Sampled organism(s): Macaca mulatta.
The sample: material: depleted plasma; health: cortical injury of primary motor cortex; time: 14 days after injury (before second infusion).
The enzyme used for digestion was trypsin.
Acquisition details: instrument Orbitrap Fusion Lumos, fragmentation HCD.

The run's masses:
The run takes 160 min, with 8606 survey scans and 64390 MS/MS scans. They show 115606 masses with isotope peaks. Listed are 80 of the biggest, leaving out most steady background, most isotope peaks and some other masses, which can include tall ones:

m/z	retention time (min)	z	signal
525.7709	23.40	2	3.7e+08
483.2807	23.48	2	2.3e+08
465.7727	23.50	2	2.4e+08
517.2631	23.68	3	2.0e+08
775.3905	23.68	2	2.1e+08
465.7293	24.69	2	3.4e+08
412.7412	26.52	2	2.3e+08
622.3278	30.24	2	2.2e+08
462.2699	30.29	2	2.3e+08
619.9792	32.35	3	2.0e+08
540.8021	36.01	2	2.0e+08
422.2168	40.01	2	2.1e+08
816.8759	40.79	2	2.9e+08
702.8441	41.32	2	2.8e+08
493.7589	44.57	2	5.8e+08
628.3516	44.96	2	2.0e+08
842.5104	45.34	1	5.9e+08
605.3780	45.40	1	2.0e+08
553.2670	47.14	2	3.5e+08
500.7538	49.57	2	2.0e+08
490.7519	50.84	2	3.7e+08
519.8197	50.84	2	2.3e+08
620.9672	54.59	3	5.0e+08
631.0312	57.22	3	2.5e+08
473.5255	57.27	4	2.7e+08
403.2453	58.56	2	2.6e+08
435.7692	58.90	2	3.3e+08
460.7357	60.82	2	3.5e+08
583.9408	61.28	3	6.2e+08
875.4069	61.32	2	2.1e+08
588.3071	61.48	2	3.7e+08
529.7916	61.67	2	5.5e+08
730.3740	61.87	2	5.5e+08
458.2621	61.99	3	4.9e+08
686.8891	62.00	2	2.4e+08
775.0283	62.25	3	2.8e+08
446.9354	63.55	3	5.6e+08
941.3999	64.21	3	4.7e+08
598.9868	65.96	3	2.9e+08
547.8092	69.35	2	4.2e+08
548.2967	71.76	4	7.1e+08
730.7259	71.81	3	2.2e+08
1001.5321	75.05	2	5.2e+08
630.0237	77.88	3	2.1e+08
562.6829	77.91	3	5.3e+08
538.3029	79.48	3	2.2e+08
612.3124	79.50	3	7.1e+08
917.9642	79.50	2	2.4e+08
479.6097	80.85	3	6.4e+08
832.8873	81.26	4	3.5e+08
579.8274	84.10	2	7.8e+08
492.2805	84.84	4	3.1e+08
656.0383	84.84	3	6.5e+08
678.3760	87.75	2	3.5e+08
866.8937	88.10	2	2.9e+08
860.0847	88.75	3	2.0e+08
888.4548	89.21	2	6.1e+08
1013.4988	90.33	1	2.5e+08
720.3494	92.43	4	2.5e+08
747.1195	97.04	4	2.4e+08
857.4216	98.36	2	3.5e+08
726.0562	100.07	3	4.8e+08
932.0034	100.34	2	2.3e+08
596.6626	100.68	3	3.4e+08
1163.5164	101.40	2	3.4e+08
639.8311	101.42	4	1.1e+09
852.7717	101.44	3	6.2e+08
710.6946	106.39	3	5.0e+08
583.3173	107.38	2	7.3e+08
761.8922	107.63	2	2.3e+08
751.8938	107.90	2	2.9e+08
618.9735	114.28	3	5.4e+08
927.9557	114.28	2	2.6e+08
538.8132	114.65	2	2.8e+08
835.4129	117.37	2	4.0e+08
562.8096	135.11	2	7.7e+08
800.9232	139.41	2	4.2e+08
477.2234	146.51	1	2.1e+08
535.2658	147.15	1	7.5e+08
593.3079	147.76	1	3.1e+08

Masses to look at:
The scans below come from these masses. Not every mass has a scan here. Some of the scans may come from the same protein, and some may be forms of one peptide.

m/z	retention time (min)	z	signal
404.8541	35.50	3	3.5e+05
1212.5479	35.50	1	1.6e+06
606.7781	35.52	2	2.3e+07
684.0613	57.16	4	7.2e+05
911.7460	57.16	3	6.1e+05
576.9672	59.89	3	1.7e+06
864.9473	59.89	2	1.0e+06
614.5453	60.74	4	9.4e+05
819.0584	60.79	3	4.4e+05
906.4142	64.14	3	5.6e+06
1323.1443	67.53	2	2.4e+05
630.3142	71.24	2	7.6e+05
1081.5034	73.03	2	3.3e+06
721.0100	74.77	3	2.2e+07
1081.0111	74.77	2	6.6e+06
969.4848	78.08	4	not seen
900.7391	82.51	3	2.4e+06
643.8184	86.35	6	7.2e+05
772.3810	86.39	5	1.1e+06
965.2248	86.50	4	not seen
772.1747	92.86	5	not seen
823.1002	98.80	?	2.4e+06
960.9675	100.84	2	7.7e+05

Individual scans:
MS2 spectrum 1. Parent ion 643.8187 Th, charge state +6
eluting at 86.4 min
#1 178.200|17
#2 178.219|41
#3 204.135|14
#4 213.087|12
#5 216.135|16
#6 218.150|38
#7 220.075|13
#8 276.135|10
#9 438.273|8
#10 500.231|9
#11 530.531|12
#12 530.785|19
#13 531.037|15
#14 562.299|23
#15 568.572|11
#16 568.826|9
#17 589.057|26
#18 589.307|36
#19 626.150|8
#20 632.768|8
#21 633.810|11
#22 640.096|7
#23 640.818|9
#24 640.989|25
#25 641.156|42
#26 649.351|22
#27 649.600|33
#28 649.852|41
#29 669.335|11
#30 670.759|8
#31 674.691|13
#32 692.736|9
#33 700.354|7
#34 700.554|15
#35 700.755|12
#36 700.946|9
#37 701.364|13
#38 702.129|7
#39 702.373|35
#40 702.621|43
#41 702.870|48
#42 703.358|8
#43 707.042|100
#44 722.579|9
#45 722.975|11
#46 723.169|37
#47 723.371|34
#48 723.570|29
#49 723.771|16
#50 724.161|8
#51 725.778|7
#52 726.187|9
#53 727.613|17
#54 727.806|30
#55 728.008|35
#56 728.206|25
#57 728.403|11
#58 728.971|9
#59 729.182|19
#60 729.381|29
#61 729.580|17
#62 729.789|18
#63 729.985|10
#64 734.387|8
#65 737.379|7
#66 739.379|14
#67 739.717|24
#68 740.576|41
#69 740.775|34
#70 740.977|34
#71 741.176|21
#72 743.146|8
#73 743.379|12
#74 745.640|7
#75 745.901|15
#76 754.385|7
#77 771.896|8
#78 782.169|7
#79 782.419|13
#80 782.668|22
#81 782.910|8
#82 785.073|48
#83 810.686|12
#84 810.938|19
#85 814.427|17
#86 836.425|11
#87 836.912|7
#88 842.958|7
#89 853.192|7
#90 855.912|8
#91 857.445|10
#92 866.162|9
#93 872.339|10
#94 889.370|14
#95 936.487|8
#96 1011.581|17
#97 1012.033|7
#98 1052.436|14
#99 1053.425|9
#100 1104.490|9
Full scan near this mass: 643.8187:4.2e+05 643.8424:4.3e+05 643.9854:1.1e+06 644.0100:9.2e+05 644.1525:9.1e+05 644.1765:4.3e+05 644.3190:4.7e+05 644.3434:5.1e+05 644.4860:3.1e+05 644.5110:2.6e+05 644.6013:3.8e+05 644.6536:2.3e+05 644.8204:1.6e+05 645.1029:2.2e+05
Interpreted peaks: y2 +GK (204.135) | y17³⁺ (701.364) | y19³⁺ +GG (739.379) | y20³⁺ +H (785.073) | b7 (889.370) | b8 +Y (1052.436) | b10²⁺ +PD (632.768) | b4-NH3 (500.231) | b7-NH3 (872.339) | a2 (220.075) | parent-H2O⁶⁺ (640.818) | parent-NH3⁶⁺ (640.989) | parent-NH3⁶⁺ M+1 (641.156) | y19³⁺ M+1 (739.717)
First choice: C[+57.0215]SLRPC[+57.0215]DYPDIKHGGLYYESMRRPYFPVPVGK
Posterior probability: 60%
Also possible: something else (confidence 40%)

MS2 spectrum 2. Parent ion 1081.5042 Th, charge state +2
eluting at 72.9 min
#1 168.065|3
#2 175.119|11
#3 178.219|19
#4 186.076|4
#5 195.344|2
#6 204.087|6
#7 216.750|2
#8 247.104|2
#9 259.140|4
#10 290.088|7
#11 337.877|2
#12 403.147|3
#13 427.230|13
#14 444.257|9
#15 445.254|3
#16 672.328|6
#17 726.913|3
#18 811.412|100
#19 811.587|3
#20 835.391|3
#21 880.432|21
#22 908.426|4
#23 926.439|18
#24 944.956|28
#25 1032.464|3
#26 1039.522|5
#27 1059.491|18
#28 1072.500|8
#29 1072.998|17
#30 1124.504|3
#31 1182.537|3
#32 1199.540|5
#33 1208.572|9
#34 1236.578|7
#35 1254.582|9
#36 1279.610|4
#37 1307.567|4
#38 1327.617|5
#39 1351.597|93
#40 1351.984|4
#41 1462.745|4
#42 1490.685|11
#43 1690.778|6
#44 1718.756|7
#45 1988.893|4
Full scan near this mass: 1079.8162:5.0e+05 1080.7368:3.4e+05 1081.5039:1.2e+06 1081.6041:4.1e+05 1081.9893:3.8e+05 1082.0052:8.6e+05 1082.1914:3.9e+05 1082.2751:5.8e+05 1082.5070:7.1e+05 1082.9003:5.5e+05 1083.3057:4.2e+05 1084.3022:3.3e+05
Interpreted peaks: y1 +R (175.119) | y4 +PAT (444.257) | y7 +GFY (811.412) | y8 +N[+0.9840] (926.439) | y9 +I (1039.522) | y10 +C[+57.0215] (1199.540) | y11 +Q (1327.617) | y12 +Y (1490.685) | y14²⁺ +IR (880.432) | y15²⁺ +E (944.956) | b4 (403.147) | b6 +IR (672.328) | b7 +Y (835.391) | b10 +QC[+57.0215]I (1236.578) | b11 +N[+0.9840] (1351.597) | b14 +GFY (1718.756) | y2-NH3 (259.140) | y4-NH3 (427.230) | y8-H2O (908.426) | y10-NH3 (1182.537) | a10 (1208.572) | parent-H2O²⁺ (1072.500) | parent-NH3²⁺ (1072.998)
First choice: TGDEIRYQC[+57.0215]IN[+0.9840]GFYPATR
Posterior probability: 99%

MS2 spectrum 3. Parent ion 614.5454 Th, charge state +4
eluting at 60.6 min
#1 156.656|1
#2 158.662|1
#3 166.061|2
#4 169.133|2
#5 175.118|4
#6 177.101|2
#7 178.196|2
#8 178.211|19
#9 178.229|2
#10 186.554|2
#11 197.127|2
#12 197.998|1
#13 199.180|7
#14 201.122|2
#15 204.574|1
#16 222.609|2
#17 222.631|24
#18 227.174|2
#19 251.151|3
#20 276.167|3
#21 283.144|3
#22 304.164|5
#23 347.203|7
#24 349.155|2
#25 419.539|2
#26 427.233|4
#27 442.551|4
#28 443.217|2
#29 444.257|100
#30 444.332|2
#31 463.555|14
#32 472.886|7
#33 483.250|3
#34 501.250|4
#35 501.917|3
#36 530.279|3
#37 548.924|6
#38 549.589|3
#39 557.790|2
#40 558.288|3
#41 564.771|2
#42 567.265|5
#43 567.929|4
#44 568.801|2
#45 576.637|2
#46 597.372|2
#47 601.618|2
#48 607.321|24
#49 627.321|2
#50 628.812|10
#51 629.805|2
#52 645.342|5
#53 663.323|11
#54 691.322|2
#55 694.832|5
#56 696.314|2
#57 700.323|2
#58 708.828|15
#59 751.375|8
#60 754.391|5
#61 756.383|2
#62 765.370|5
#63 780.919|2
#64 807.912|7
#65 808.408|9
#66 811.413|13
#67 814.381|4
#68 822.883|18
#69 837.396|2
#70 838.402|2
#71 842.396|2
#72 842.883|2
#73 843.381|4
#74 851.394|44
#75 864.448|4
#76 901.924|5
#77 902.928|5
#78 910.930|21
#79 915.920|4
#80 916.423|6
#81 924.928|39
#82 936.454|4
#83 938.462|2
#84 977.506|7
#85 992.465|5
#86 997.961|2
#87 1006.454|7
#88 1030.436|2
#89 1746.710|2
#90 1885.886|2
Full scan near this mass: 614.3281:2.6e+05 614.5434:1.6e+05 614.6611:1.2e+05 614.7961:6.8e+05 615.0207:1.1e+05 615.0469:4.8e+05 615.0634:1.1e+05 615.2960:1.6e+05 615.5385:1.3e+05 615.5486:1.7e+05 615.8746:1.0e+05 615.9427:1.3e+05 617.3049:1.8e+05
Against scan 2, this peptide measures about 293.16 Da heavier. Shared peaks include that scan's y1, y4 and y7. Moved by the same mass: that scan's b4 to 696.314 (b6 here).
Interpreted peaks: y1 +R (175.118) | y2 +T (276.167) | y3 +A (347.203) | y4 +P (444.257) | y4²⁺ (222.631) | y5 +Y (607.321) | y5²⁺ (304.164) | y6 +F (754.391) | y7 +G (811.413) | b5 (567.265) | b6 +E (696.314) | b8²⁺ +IR (483.250) | b10²⁺ +YQ (628.812) | b10³⁺ (419.539) | b11²⁺ +C[+57.0215] (708.828) | b11³⁺ (472.886) | b12²⁺ +I (765.370) | b13²⁺ +N[+0.9840] (822.883) | b13³⁺ (548.924) | b14²⁺ +G (851.394) | b14³⁺ (567.929) | b15²⁺ +F (924.928) | b16²⁺ +Y (1006.454) | y4-NH3 (427.233) | b14-H2O²⁺ (842.396) | b14-NH3²⁺ (842.883) | b15-H2O²⁺ (915.920) | b15-NH3²⁺ (916.423) | b14-NH3²⁺ M+1 (843.381)
First choice: HRTGDEIRYQC[+57.0215]IN[+0.9840]GFYPATR
Posterior probability: 99%

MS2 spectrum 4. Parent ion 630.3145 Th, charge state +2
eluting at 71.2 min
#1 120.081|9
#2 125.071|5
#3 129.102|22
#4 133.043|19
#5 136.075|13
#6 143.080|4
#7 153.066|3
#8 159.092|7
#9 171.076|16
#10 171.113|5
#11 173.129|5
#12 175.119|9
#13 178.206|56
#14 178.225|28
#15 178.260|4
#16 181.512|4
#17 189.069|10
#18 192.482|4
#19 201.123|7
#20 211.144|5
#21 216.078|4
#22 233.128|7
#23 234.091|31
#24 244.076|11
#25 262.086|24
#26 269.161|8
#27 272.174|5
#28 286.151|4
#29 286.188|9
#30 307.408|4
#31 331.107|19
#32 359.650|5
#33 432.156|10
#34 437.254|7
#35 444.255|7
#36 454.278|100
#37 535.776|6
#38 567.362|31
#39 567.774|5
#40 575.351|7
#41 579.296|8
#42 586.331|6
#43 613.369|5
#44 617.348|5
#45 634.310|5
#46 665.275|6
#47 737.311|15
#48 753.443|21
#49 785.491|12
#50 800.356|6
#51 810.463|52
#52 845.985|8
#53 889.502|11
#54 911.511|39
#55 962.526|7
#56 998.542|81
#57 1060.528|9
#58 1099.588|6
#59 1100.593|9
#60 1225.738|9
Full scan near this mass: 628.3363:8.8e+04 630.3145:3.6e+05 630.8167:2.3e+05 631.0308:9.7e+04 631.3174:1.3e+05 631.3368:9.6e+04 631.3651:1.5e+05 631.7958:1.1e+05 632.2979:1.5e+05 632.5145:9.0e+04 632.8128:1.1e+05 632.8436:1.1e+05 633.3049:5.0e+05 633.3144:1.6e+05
Interpreted peaks: y2 +PR[+14.0157] (286.188) | y4 +PA (454.278) | y5 +I (567.362) | y6 +W (753.443) | y7 +G (810.463) | y8 +T (911.511) | y9 +S (998.542) | y10 +T (1099.588) | b2 +C[+57.0215]T (262.086) | y2-NH3 (269.161) | y4-NH3 (437.254) | b2-H2O (244.076) | b3-H2O (331.107) | b4-H2O (432.156) | a1 (133.043) | a2 (234.091) | int IP (211.144) | imm. W (159.092)
First choice: C[+57.0215]TSTGWIPAPR[+14.0157]
Posterior probability: 65%
Also possible: something else (confidence 35%)

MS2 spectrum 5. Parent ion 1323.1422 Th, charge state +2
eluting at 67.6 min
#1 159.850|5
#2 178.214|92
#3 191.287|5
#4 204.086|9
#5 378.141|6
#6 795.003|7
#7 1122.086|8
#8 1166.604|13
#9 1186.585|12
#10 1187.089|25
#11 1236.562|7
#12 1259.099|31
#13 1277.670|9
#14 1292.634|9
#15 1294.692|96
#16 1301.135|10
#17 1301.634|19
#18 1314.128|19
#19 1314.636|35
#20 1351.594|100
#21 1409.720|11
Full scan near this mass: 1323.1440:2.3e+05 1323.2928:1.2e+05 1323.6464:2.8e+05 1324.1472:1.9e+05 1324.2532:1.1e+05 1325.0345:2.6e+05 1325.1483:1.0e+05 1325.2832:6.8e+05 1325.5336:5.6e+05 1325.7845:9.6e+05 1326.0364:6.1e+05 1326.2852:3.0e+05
Against scan 2, the neutral mass is about 483.28 Da heavier. The peaks in common include scan 2's b10 and b11. Moved by the same mass, divided by the ion's charge: that scan's y7 to 1294.692 (y12 here), y8 to 1409.720 (y13 here), y14²⁺ to 1122.086 (y19²⁺ here), y15²⁺ to 1186.585 (y20²⁺ here).
Interpreted peaks: y12 (1294.692) | y13 +N[+0.9840] (1409.720) | y19²⁺ (1122.086) | y20²⁺ +E (1186.585) | b10 (1236.562) | b11 +N[+0.9840] (1351.594) | y12-NH3 (1277.670) | parent-H2O²⁺ (1314.128) | parent-NH3²⁺ (1314.636) | y20²⁺ M+1 (1187.089)
First choice: TGDEIRYQC[+57.0215]IN[+0.9840]GFYPATRGNIAK
Posterior probability: 60%
Also possible: something else (confidence 40%)

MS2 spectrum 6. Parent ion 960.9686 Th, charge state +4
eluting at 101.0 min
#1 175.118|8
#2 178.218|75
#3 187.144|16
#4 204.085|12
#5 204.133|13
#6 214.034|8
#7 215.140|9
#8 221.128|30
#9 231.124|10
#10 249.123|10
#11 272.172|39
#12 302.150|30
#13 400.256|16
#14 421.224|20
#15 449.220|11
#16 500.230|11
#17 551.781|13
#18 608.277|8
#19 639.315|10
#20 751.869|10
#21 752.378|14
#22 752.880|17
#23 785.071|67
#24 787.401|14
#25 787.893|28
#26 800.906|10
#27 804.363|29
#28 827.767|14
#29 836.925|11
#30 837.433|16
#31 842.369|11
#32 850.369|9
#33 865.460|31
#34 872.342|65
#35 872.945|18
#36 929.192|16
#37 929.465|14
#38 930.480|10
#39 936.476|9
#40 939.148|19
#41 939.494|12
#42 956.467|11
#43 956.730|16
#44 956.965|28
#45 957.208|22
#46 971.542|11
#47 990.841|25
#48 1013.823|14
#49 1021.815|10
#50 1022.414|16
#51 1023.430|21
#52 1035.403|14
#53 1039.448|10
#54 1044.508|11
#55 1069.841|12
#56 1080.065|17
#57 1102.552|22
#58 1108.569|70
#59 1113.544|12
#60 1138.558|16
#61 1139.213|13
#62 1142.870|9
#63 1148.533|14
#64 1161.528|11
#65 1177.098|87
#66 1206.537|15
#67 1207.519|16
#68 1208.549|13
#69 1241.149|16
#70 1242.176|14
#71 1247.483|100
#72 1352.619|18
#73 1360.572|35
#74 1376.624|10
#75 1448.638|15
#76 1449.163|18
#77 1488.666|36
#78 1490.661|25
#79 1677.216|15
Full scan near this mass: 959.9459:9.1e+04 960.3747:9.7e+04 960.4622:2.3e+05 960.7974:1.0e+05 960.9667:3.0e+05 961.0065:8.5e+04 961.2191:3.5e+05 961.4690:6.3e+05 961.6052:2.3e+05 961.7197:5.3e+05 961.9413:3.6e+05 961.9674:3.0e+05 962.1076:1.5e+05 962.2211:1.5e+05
Interpreted peaks: y2 +GK (204.133) | y4 +PV (400.256) | y18²⁺ (1080.065) | y19²⁺ +G (1108.569) | y20²⁺ +H (1177.098) | y20³⁺ (785.071) | y21²⁺ +K (1241.149) | y21³⁺ (827.767) | y22³⁺ +I (865.460) | b4 (500.230) | b7 +PC[+57.0215]D (872.342) | b8 +Y (1035.403) | b10 +PD (1247.483) | b11 +I (1360.572) | b12 +K (1488.666) | b13-H2O²⁺ (804.363) | parent-H2O⁴⁺ (956.467)
First choice: C[+39.9949]SLRPC[+57.0215]DYPDIKHGGLYYESMRRPYFPVPVGK
Posterior probability: 35%
Also possible: something else (confidence 65%)

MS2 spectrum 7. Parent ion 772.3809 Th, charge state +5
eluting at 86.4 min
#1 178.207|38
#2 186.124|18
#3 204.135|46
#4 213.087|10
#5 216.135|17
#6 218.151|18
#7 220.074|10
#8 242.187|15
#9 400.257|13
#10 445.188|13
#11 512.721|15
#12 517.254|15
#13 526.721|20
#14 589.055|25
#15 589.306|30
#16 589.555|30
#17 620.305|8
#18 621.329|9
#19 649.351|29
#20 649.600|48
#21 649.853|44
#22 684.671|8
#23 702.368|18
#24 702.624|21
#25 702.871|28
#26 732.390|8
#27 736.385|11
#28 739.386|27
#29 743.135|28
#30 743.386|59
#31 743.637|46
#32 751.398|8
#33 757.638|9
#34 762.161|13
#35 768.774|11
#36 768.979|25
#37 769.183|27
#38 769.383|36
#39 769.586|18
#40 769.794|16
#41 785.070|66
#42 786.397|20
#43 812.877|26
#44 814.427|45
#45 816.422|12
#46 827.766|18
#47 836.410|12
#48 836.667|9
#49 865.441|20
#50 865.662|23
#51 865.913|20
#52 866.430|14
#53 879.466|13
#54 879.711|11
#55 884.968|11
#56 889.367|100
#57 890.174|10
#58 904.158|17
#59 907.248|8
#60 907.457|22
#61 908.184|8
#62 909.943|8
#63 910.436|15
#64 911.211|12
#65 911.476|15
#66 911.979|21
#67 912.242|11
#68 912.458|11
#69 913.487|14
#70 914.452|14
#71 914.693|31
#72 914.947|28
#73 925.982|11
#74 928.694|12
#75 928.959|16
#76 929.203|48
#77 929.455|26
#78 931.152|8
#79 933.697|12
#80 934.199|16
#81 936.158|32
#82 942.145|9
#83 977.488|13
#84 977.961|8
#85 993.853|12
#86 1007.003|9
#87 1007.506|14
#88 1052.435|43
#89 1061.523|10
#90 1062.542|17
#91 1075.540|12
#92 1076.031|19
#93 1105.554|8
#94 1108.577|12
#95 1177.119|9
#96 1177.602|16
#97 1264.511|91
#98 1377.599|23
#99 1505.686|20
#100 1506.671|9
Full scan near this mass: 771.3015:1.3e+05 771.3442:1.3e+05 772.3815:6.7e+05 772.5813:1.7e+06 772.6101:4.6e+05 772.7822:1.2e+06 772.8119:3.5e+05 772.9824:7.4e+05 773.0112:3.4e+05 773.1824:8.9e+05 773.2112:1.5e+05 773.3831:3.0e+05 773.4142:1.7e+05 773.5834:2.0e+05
Interpreted peaks: y2 +GK (204.135) | y4 +PV (400.257) | y15²⁺ (913.487) | y19²⁺ (1108.577) | y19³⁺ (739.386) | y20³⁺ +H (785.070) | y21³⁺ +K (827.766) | y24³⁺ +PDI (936.158) | b4 (517.254) | b7 +PC[+57.0215]D (889.367) | b7²⁺ (445.188) | b8 +Y (1052.435) | b8²⁺ (526.721) | b10 +PD (1264.511) | b11 +I (1377.599) | b12 +K (1505.686) | y2-H2O (186.124) | b13-H2O²⁺ (812.877) | a2 (220.074) | parent-H2O⁵⁺ (768.774) | parent-NH3⁵⁺ (768.979) | parent-NH3⁵⁺ M+1 (769.183) | parent-NH3⁵⁺ M+2 (769.383) | parent-NH3⁵⁺ M+3 (769.586)
First choice: C[+57.0215]SLRPC[+57.0215]DYPDIKHGGLYYESMRRPYFPVPVGK
Posterior probability: 90%

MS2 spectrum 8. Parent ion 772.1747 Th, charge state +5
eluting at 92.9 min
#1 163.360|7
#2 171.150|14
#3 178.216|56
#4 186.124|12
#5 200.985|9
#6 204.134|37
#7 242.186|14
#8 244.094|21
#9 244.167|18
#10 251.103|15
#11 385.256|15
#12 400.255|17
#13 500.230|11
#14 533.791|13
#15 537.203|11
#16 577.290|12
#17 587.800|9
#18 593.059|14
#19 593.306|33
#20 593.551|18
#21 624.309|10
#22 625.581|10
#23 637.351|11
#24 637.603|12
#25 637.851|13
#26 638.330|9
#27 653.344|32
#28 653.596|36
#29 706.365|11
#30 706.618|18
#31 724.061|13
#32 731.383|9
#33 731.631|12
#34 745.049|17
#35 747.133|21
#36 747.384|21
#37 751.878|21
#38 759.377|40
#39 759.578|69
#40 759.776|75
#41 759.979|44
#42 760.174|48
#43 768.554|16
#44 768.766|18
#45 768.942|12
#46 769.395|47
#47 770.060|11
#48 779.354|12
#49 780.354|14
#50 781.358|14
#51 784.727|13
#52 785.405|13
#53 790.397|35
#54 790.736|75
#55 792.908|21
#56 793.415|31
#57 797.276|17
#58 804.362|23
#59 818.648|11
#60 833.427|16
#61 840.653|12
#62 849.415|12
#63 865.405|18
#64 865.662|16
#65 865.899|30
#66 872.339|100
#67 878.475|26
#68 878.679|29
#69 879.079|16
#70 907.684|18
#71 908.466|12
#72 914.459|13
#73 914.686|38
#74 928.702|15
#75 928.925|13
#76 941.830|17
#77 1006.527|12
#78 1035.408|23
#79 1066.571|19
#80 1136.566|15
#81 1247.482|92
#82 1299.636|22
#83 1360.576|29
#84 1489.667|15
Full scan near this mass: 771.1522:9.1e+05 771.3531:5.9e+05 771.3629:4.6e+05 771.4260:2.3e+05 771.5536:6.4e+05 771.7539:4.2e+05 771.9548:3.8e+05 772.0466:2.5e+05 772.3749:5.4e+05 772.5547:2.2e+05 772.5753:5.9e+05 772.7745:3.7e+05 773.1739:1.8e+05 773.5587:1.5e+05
Interpreted peaks: y2 +GK (204.134) | y4 +PV (400.255) | y20³⁺ (790.397) | b4 (500.230) | b7 +PC[+57.0215]D (872.339) | b8 +Y (1035.408) | b10 +PD (1247.482) | b11 +I (1360.576) | y2-H2O (186.124) | b13-H2O²⁺ (804.362) | parent-CH4SO⁵⁺ (759.377) | parent-NH3⁵⁺ (768.766) | parent-CH4SO⁵⁺ M+1 (759.578) | parent-CH4SO⁵⁺ M+2 (759.776) | parent-CH4SO⁵⁺ M+3 (759.979) | y20³⁺ M+1 (790.736)
First choice: C[+39.9949]SLRPC[+57.0215]DYPDIKHGGLYYESM[+15.9949]RRPYFPVPVGK
Posterior probability: 30%
Also possible: something else (confidence 70%)

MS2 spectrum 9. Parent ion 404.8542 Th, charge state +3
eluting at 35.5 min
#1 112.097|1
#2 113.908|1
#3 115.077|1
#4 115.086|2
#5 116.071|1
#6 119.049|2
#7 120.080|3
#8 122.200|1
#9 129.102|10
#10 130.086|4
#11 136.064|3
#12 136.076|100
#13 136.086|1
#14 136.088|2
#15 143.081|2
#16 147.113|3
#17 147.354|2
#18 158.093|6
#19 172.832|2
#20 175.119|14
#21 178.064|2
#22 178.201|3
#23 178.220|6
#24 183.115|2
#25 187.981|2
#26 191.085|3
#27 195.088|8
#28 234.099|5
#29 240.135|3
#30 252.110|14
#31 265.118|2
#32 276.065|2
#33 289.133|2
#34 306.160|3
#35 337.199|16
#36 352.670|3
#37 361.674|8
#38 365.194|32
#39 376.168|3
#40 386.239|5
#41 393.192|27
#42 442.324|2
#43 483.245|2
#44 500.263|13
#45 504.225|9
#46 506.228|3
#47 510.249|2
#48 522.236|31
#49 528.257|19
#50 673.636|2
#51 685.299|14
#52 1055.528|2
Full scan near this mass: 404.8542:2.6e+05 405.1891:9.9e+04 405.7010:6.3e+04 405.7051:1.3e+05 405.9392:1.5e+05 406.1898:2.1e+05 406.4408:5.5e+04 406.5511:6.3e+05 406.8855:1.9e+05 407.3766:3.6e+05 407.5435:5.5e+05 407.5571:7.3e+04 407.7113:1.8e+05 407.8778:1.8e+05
Interpreted peaks: y1 +R (175.119) | y2 +M (306.160) | y3 +S (393.192) | y4 +E (522.236) | y5 +Y (685.299) | b2 +HG (195.088) | b3 +G (252.110) | b4 +L (365.194) | b5 +Y (528.257) | y1-NH3 (158.093) | y2-NH3 (289.133) | y3-NH3 (376.168) | y4-H2O (504.225) | b3-H2O (234.099) | b5-H2O (510.249) | a4 (337.199) | a5 (500.263) | imm. Y (136.076)
First choice: HGGLYYESMR
Posterior probability: 99%

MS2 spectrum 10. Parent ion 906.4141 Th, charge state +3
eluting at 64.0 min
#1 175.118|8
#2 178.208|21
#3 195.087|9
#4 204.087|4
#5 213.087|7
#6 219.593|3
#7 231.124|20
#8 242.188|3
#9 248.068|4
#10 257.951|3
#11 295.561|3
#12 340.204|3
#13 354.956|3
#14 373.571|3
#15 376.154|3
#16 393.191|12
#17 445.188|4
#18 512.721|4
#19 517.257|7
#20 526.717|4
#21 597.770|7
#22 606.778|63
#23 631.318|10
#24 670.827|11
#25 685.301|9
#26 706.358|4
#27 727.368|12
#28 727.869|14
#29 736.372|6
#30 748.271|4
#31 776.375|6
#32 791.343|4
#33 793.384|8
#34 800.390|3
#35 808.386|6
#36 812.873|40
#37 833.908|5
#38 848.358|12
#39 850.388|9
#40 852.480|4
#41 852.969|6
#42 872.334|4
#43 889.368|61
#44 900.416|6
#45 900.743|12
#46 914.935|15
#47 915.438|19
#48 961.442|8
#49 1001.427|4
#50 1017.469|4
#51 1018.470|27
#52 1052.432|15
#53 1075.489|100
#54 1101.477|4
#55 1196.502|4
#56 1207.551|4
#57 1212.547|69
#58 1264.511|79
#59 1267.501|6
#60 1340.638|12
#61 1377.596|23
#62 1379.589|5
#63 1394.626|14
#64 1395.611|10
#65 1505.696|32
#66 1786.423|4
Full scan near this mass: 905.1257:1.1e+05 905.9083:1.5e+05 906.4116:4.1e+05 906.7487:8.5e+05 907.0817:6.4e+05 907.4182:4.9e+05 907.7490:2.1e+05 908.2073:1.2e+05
Compared with scan 7, the neutral mass is about 1140.65 Da lighter. The peaks in common include scan 7's b4, b7, b7²⁺, b8, b8²⁺, b10, b11 and b12.
Interpreted peaks: y1 +R (175.118) | y3 +SM (393.191) | y5 +YE (685.301) | y6 +Y (848.358) | y7 +L (961.442) | y8 +G (1018.470) | y9 +G (1075.489) | y10 +H (1212.547) | y10²⁺ (606.778) | y11 +K (1340.638) | y11²⁺ (670.827) | y12²⁺ +I (727.368) | y15²⁺ +YPD (914.935) | b2 +C[+57.0215]S (248.068) | b4 +LR (517.257) | b7 +PC[+57.0215]D (889.368) | b7²⁺ (445.188) | b8 +Y (1052.432) | b8²⁺ (526.717) | b10 +PD (1264.511) | b11 +I (1377.596) | b12 +K (1505.696) | b14²⁺ +HG (850.388) | y10-H2O²⁺ (597.770) | y13-NH3²⁺ (776.375) | b7-NH3 (872.334) | b13-H2O²⁺ (812.873) | parent-H2O³⁺ (900.416) | parent-NH3³⁺ (900.743) | int HG (195.087) | int PD (213.087) | int IK (242.188) | y12²⁺ M+1 (727.869) | y15²⁺ M+1 (915.438)
First choice: C[+57.0215]SLRPC[+57.0215]DYPDIKHGGLYYESMR
Posterior probability: 99%

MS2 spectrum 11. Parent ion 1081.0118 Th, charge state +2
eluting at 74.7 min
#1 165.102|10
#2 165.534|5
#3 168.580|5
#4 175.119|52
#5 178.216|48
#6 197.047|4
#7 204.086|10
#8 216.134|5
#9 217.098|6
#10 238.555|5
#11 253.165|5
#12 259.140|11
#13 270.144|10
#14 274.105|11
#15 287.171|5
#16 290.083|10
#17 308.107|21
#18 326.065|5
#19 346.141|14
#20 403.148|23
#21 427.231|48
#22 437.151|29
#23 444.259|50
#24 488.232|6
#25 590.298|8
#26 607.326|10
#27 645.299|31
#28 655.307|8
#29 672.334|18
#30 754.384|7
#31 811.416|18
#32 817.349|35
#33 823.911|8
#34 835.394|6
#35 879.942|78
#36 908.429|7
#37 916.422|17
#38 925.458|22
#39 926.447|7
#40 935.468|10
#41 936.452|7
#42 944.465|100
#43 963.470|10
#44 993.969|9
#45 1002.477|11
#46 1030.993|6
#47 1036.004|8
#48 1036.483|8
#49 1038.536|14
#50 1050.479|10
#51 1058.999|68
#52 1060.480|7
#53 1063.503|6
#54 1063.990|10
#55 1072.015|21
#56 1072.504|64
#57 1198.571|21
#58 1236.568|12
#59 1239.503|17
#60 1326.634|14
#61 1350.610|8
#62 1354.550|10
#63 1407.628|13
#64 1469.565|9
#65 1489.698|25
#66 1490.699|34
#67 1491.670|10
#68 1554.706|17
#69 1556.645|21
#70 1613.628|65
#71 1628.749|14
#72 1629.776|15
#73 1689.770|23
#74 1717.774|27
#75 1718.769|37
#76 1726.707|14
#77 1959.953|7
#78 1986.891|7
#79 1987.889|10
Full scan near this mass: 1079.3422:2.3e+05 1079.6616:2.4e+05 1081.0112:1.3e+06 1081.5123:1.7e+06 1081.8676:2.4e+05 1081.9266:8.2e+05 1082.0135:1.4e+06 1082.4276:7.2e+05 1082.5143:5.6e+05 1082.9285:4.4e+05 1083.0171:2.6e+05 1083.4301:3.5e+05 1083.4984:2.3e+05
Against scan 2, this peptide measures about 0.98 Da lighter. Shared peaks include that scan's b4, b6, b7, b10, y1, y4 and y7. Shifted by that mass: scan 2's b11 to 1350.610, b14 to 1717.774, y8 to 925.458, y9 to 1038.536, y10 to 1198.571.
Interpreted peaks: y1 +R (175.119) | y4 +PAT (444.259) | y5 +Y (607.326) | y6 +F (754.384) | y7 +G (811.416) | y8 +N (925.458) | y9 +I (1038.536) | y10 +C[+57.0215] (1198.571) | y11 +Q (1326.634) | y12 +Y (1489.698) | y14²⁺ +IR (879.942) | y15²⁺ +E (944.465) | b3 +TGD (274.105) | b4 +E (403.148) | b6 +IR (672.334) | b7 +Y (835.394) | b8 +Q (963.470) | b10 +C[+57.0215]I (1236.568) | b11 +N (1350.610) | b12 +G (1407.628) | b13 +F (1554.706) | b14 +Y (1717.774) | b17 +PAT (1986.891) | b17²⁺ (993.969) | y2-NH3 (259.140) | y4-NH3 (427.231) | y5-NH3 (590.298) | y8-NH3 (908.429) | y13-NH3 (1628.749) | y15-H2O²⁺ (935.468) | b6-NH3 (655.307) | a14 (1689.770) | parent-H2O²⁺ (1072.015) | parent-NH3²⁺ (1072.504) | int PAT (270.144) | y12 M+1 (1490.699) | b14 M+1 (1718.769) | b17 M+1 (1987.889)
First choice: TGDEIRYQC[+57.0215]INGFYPATR
Posterior probability: 99%
Apparently also in the isolation window: FC[+57.0215]EIGSDDC[+57.0215]YVGDGYSYR [z=2] - b2 (308.107) | b3 (437.151) | y5 (645.299) | y7 (817.349) | y8 (916.422) | y11 (1354.550) | y12 (1469.565) | y14 (1613.628) | y15 (1726.707)

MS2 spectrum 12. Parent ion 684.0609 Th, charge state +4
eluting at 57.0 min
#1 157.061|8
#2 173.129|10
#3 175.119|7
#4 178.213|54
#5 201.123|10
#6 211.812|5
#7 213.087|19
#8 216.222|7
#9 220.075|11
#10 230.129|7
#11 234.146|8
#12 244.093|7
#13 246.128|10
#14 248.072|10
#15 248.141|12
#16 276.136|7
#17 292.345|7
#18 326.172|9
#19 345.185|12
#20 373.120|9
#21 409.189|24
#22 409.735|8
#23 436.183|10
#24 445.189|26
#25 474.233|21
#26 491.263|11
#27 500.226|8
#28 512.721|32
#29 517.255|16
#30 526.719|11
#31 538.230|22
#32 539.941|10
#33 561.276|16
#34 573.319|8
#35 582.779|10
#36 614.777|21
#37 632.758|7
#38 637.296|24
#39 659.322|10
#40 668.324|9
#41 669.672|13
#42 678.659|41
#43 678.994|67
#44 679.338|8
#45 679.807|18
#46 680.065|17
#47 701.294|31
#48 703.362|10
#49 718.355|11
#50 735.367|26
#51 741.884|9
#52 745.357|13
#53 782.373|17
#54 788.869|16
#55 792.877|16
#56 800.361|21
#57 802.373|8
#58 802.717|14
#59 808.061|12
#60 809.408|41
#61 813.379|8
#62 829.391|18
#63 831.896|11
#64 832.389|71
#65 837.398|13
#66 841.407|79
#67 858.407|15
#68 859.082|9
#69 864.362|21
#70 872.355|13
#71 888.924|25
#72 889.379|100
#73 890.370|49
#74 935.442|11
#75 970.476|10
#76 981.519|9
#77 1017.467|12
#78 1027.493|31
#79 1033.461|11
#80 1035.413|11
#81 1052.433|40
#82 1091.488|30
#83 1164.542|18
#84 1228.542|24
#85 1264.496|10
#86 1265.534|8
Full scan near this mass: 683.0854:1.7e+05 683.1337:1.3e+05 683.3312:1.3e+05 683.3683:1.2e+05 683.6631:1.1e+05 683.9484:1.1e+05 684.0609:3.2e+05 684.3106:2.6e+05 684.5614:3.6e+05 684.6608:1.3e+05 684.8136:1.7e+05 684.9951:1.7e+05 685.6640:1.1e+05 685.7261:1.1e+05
Against scan 10, this peptide measures about 15.99 Da heavier. Shared peaks include scan 10's b2, b4, b7, b7²⁺, b8, b8²⁺, b10 and y1. Moved by the same mass: scan 10's y3 to 409.189, y5 to 701.294, y6 to 864.362, y9 to 1091.488, y10 to 1228.542.
Interpreted peaks: y1 +R (175.119) | y3 +SM[+15.9949] (409.189) | y4 +E (538.230) | y5 +Y (701.294) | y6 +Y (864.362) | y9 +GGL (1091.488) | y10 +H (1228.542) | y10²⁺ (614.777) | y12²⁺ +IK (735.367) | y13²⁺ +D (792.877) | y14²⁺ +P (841.407) | y14³⁺ (561.276) | y20³⁺ (829.391) | y21³⁺ +S (858.407) | b2 +C[+57.0215]S (248.072) | b4 +LR (517.255) | b7 +PC[+57.0215]D (889.379) | b7²⁺ (445.189) | b8 +Y (1052.433) | b8²⁺ (526.719) | b10 +PD (1264.496) | b10²⁺ (632.758) | b16²⁺ (935.442) | y4-CH4SO (474.233) | y5-CH4SO (637.296) | y6-CH4SO (800.361) | y9-CH4SO (1027.493) | y10-CH4SO (1164.542) | y10-CH4SO²⁺ (582.779) | y14-CH4SO²⁺ (809.408) | y14-H2O²⁺ (832.389) | b4-NH3 (500.226) | b7-H2O²⁺ (436.183) | b8-NH3 (1035.413) | a2 (220.075) | parent-NH3⁴⁺ (679.807) | int SL-CO (173.129) | int SL (201.123) | int PD (213.087) | int PDI (326.172) | int PC[+57.0215]D (373.120)
First choice: C[+57.0215]SLRPC[+57.0215]DYPDIKHGGLYYESM[+15.9949]R
Posterior probability: 99%

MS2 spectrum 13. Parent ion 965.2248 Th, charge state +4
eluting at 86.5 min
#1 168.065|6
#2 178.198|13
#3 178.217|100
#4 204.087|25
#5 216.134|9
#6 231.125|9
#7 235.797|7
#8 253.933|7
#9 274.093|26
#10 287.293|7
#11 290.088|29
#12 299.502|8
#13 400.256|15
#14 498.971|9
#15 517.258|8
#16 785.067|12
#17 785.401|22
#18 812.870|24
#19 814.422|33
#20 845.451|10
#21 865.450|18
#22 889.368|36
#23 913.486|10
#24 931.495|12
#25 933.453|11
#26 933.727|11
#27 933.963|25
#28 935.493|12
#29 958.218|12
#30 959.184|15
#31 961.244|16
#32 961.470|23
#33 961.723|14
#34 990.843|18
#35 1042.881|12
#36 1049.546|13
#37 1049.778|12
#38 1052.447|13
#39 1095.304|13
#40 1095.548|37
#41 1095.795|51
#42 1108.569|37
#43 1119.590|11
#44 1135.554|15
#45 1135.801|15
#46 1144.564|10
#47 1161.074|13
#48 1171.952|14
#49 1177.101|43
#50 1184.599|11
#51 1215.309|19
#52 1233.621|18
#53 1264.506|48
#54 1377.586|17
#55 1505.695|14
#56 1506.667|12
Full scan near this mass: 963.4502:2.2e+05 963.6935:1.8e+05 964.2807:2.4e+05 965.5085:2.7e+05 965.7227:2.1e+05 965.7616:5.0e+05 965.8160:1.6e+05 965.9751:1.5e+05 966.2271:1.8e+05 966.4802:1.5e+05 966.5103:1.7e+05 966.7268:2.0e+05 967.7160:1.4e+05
The same neutral mass as scan 7, in a different charge state and at about the same time. Shared peaks include that scan's b8, b10, b11, b12, y4, y15²⁺, y19²⁺ and y20³⁺.
Interpreted peaks: y4 (400.256) | y15²⁺ (913.486) | y19²⁺ (1108.569) | y20²⁺ +H (1177.101) | y20³⁺ (785.067) | y22³⁺ +IK (865.450) | b4 (517.258) | b7 +PC[+57.0215]D (889.368) | b8 +Y (1052.447) | b10 +PD (1264.506) | b11 +I (1377.586) | b12 +K (1505.695) | b13-H2O²⁺ (812.870) | y20³⁺ M+1 (785.401)
First choice: C[+57.0215]SLRPC[+57.0215]DYPDIKHGGLYYESMRRPYFPVPVGK
Posterior probability: 90%

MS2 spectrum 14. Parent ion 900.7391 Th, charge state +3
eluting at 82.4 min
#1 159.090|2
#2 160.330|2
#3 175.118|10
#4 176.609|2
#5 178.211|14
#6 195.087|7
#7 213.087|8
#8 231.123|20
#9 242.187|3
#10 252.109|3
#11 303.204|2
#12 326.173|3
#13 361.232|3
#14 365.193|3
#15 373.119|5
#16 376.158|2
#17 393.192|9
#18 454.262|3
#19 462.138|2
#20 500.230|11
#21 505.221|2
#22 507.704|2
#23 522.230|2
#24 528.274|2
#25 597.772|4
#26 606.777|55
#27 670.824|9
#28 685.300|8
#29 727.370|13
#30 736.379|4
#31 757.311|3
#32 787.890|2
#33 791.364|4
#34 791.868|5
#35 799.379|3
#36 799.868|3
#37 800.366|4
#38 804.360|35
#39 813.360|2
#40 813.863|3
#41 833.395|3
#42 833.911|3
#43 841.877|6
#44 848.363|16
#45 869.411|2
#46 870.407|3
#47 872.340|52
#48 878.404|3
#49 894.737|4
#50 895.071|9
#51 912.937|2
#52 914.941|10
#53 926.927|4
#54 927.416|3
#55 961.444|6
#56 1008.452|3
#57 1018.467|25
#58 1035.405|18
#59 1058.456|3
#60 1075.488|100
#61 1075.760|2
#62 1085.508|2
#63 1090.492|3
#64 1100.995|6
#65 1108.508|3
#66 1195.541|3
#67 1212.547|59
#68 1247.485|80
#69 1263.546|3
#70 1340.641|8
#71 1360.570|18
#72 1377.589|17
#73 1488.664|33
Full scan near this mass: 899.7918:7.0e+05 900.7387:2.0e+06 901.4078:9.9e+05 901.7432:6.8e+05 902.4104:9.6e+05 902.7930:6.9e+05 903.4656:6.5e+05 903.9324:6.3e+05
Compared with scan 10, this peptide measures about 17.02 Da lighter. Recurring here: scan 10's y8, y9, y10, y10²⁺, y11, y11²⁺, y12²⁺ and y15²⁺. Shifted by that mass: scan 10's b4 to 500.230, b7 to 872.340, b8 to 1035.405, b10 to 1247.485, b11 to 1360.570.
Interpreted peaks: y1 +R (175.118) | y3 +SM (393.192) | y4 +E (522.230) | y5 +Y (685.300) | y6 +Y (848.363) | y7 +L (961.444) | y8 +G (1018.467) | y9 +G (1075.488) | y10 +H (1212.547) | y10²⁺ (606.777) | y11 +K (1340.641) | y11²⁺ (670.824) | y12²⁺ +I (727.370) | y15²⁺ +YPD (914.941) | y18²⁺ +PC[+57.0215]D (1100.995) | b4 (500.230) | b6 +PC[+57.0215] (757.311) | b7 +D (872.340) | b8 +Y (1035.405) | b10 +PD (1247.485) | b11 +I (1360.570) | b12 +K (1488.664) | b13²⁺ +H (813.360) | b14²⁺ +G (841.877) | b16²⁺ +GL (926.927) | b17²⁺ +Y (1008.452) | b21²⁺ (1263.546) | y9-NH3 (1058.456) | y10-H2O²⁺ (597.772) | b13-H2O²⁺ (804.360) | parent-H2O³⁺ (894.737) | parent-NH3³⁺ (895.071) | int HG (195.087) | int PD (213.087) | int IK (242.187) | int HGG (252.109) | int PDI (326.173) | int HGGL (365.193) | int PC[+57.0215]D (373.119) | b13²⁺ M+1 (813.863)
First choice: C[+39.9949]SLRPC[+57.0215]DYPDIKHGGLYYESMR
Posterior probability: 70%
Also possible: something else (confidence 30%)

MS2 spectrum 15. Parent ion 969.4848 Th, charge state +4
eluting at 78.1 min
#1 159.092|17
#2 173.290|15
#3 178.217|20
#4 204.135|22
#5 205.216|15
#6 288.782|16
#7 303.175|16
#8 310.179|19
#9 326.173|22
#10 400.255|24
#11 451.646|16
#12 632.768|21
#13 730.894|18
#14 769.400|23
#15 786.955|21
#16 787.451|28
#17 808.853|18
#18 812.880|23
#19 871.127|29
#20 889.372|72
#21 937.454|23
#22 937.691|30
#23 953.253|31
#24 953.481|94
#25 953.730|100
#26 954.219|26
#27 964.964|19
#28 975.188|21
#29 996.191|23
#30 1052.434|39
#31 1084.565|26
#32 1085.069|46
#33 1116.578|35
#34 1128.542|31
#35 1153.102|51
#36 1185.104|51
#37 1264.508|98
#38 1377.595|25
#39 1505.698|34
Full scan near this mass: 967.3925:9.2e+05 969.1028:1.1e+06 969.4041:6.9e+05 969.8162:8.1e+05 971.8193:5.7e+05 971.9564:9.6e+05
Interpreted peaks: y2 +GK (204.135) | y4 +PV (400.255) | y19²⁺ (1116.578) | y20²⁺ +H (1185.104) | b7 (889.372) | b8 +Y (1052.434) | b10 +PD (1264.508) | b10²⁺ (632.768) | b11 +I (1377.595) | b12 +K (1505.698) | y20-CH4SO²⁺ (1153.102) | b13-H2O²⁺ (812.880) | parent-NH3⁴⁺ (964.964) | int PDI (326.173)
First choice: C[+57.0215]SLRPC[+57.0215]DYPDIKHGGLYYESM[+15.9949]RRPYFPVPVGK selected as M+1
Posterior probability: 75%
Also possible: C[+57.0215]SLRPC[+57.0215]DYPDIKHGGLYYESMRRPYFP[+15.9949]VPVGK selected as M+1 (confidence 5%); C[+57.0215]SLRPC[+57.0215]DYPDIKHGGLYYESMRRP[+15.9949]YFPVPVGK selected as M+1 (confidence 5%)
Same sequence; the site is what is uncertain.

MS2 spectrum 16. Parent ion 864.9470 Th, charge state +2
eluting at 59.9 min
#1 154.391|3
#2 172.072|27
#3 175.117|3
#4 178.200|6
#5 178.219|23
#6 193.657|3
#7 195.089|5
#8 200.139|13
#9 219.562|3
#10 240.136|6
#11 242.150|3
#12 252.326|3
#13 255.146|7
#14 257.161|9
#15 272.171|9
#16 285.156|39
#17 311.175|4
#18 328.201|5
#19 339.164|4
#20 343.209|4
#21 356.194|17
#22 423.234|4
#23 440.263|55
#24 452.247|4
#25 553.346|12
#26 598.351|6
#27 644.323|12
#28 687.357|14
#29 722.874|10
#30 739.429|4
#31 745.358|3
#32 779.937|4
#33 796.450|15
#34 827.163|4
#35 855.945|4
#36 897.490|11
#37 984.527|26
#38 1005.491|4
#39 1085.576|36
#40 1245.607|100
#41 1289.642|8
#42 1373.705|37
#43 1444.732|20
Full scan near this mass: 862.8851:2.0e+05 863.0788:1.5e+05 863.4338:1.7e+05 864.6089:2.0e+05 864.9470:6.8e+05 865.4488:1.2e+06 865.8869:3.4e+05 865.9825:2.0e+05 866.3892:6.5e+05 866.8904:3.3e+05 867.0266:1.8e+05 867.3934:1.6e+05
Interpreted peaks: y1 +R (175.117) | y2 +P (272.171) | y3 +A (343.209) | y4 +P (440.263) | y5 +I (553.346) | y6 +W (739.429) | y7 +G (796.450) | y8 +T (897.490) | y9 +S (984.527) | y10 +T (1085.576) | y11 +C[+57.0215] (1245.607) | y12 +K (1373.705) | y12²⁺ (687.357) | y13 +A (1444.732) | y13²⁺ (722.874) | b2 +GN (172.072) | b3 +I (285.156) | b4 +A (356.194) | b6 +KC[+57.0215] (644.323) | b7 +T (745.358) | b12 (1289.642) | y2-NH3 (255.146) | y4-NH3 (423.234) | b4-NH3 (339.164) | a3 (257.161) | a4 (328.201) | parent-H2O²⁺ (855.945) | int AK (200.139)
First choice: GNIAKC[+57.0215]TSTGWIPAPR
Posterior probability: 99%

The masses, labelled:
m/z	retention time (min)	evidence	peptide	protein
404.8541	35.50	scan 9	HGGLYYESMR	CFH
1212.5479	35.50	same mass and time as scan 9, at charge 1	HGGLYYESMR	CFH
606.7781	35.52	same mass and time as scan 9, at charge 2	HGGLYYESMR	CFH
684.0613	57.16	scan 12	C[+57.0215]SLRPC[+57.0215]DYPDIKHGGLYYESM[+15.9949]R	CFH
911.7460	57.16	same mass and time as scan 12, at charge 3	C[+57.0215]SLRPC[+57.0215]DYPDIKHGGLYYESM[+15.9949]R	CFH
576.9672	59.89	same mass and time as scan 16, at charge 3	GNIAKC[+57.0215]TSTGWIPAPR	CFH
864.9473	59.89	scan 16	GNIAKC[+57.0215]TSTGWIPAPR	CFH
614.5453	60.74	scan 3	HRTGDEIRYQC[+57.0215]IN[+0.9840]GFYPATR	CFH
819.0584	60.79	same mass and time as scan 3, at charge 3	HRTGDEIRYQC[+57.0215]IN[+0.9840]GFYPATR	CFH
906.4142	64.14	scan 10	C[+57.0215]SLRPC[+57.0215]DYPDIKHGGLYYESMR	CFH
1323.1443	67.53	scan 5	TGDEIRYQC[+57.0215]IN[+0.9840]GFYPATRGNIAK (uncertain)	CFH, if the peptide is right
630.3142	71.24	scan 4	C[+57.0215]TSTGWIPAPR[+14.0157] (uncertain)	CFH, if the peptide is right
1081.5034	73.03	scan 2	TGDEIRYQC[+57.0215]IN[+0.9840]GFYPATR	CFH
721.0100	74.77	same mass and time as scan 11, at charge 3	TGDEIRYQC[+57.0215]INGFYPATR	CFH
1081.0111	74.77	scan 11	TGDEIRYQC[+57.0215]INGFYPATR	CFH
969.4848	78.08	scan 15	C[+57.0215]SLRPC[+57.0215]DYPDIKHGGLYYESM[+15.9949]RRPYFPVPVGK selected as M+1 (site uncertain)	CFH
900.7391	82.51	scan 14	C[+39.9949]SLRPC[+57.0215]DYPDIKHGGLYYESMR (uncertain)	CFH, if the peptide is right
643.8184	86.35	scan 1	C[+57.0215]SLRPC[+57.0215]DYPDIKHGGLYYESMRRPYFPVPVGK (uncertain)	CFH, if the peptide is right
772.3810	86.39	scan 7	C[+57.0215]SLRPC[+57.0215]DYPDIKHGGLYYESMRRPYFPVPVGK	CFH
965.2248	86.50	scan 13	C[+57.0215]SLRPC[+57.0215]DYPDIKHGGLYYESMRRPYFPVPVGK	CFH
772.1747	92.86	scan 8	C[+39.9949]SLRPC[+57.0215]DYPDIKHGGLYYESM[+15.9949]RRPYFPVPVGK (only a guess)	CFH, if the peptide is right
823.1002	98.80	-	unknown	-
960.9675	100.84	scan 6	C[+39.9949]SLRPC[+57.0215]DYPDIKHGGLYYESMRRPYFPVPVGK (only a guess)	CFH, if the peptide is right

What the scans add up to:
- Scans 2, 3, 7, 9, 10, 11, 12, 13, 15 and 16: 6 peptides of Complement factor H (CFH, H9H3P6). These scans cover residues 284-351 of its 1235 residues. Scans 1, 4, 5, 6, 8 and 14 may belong here too.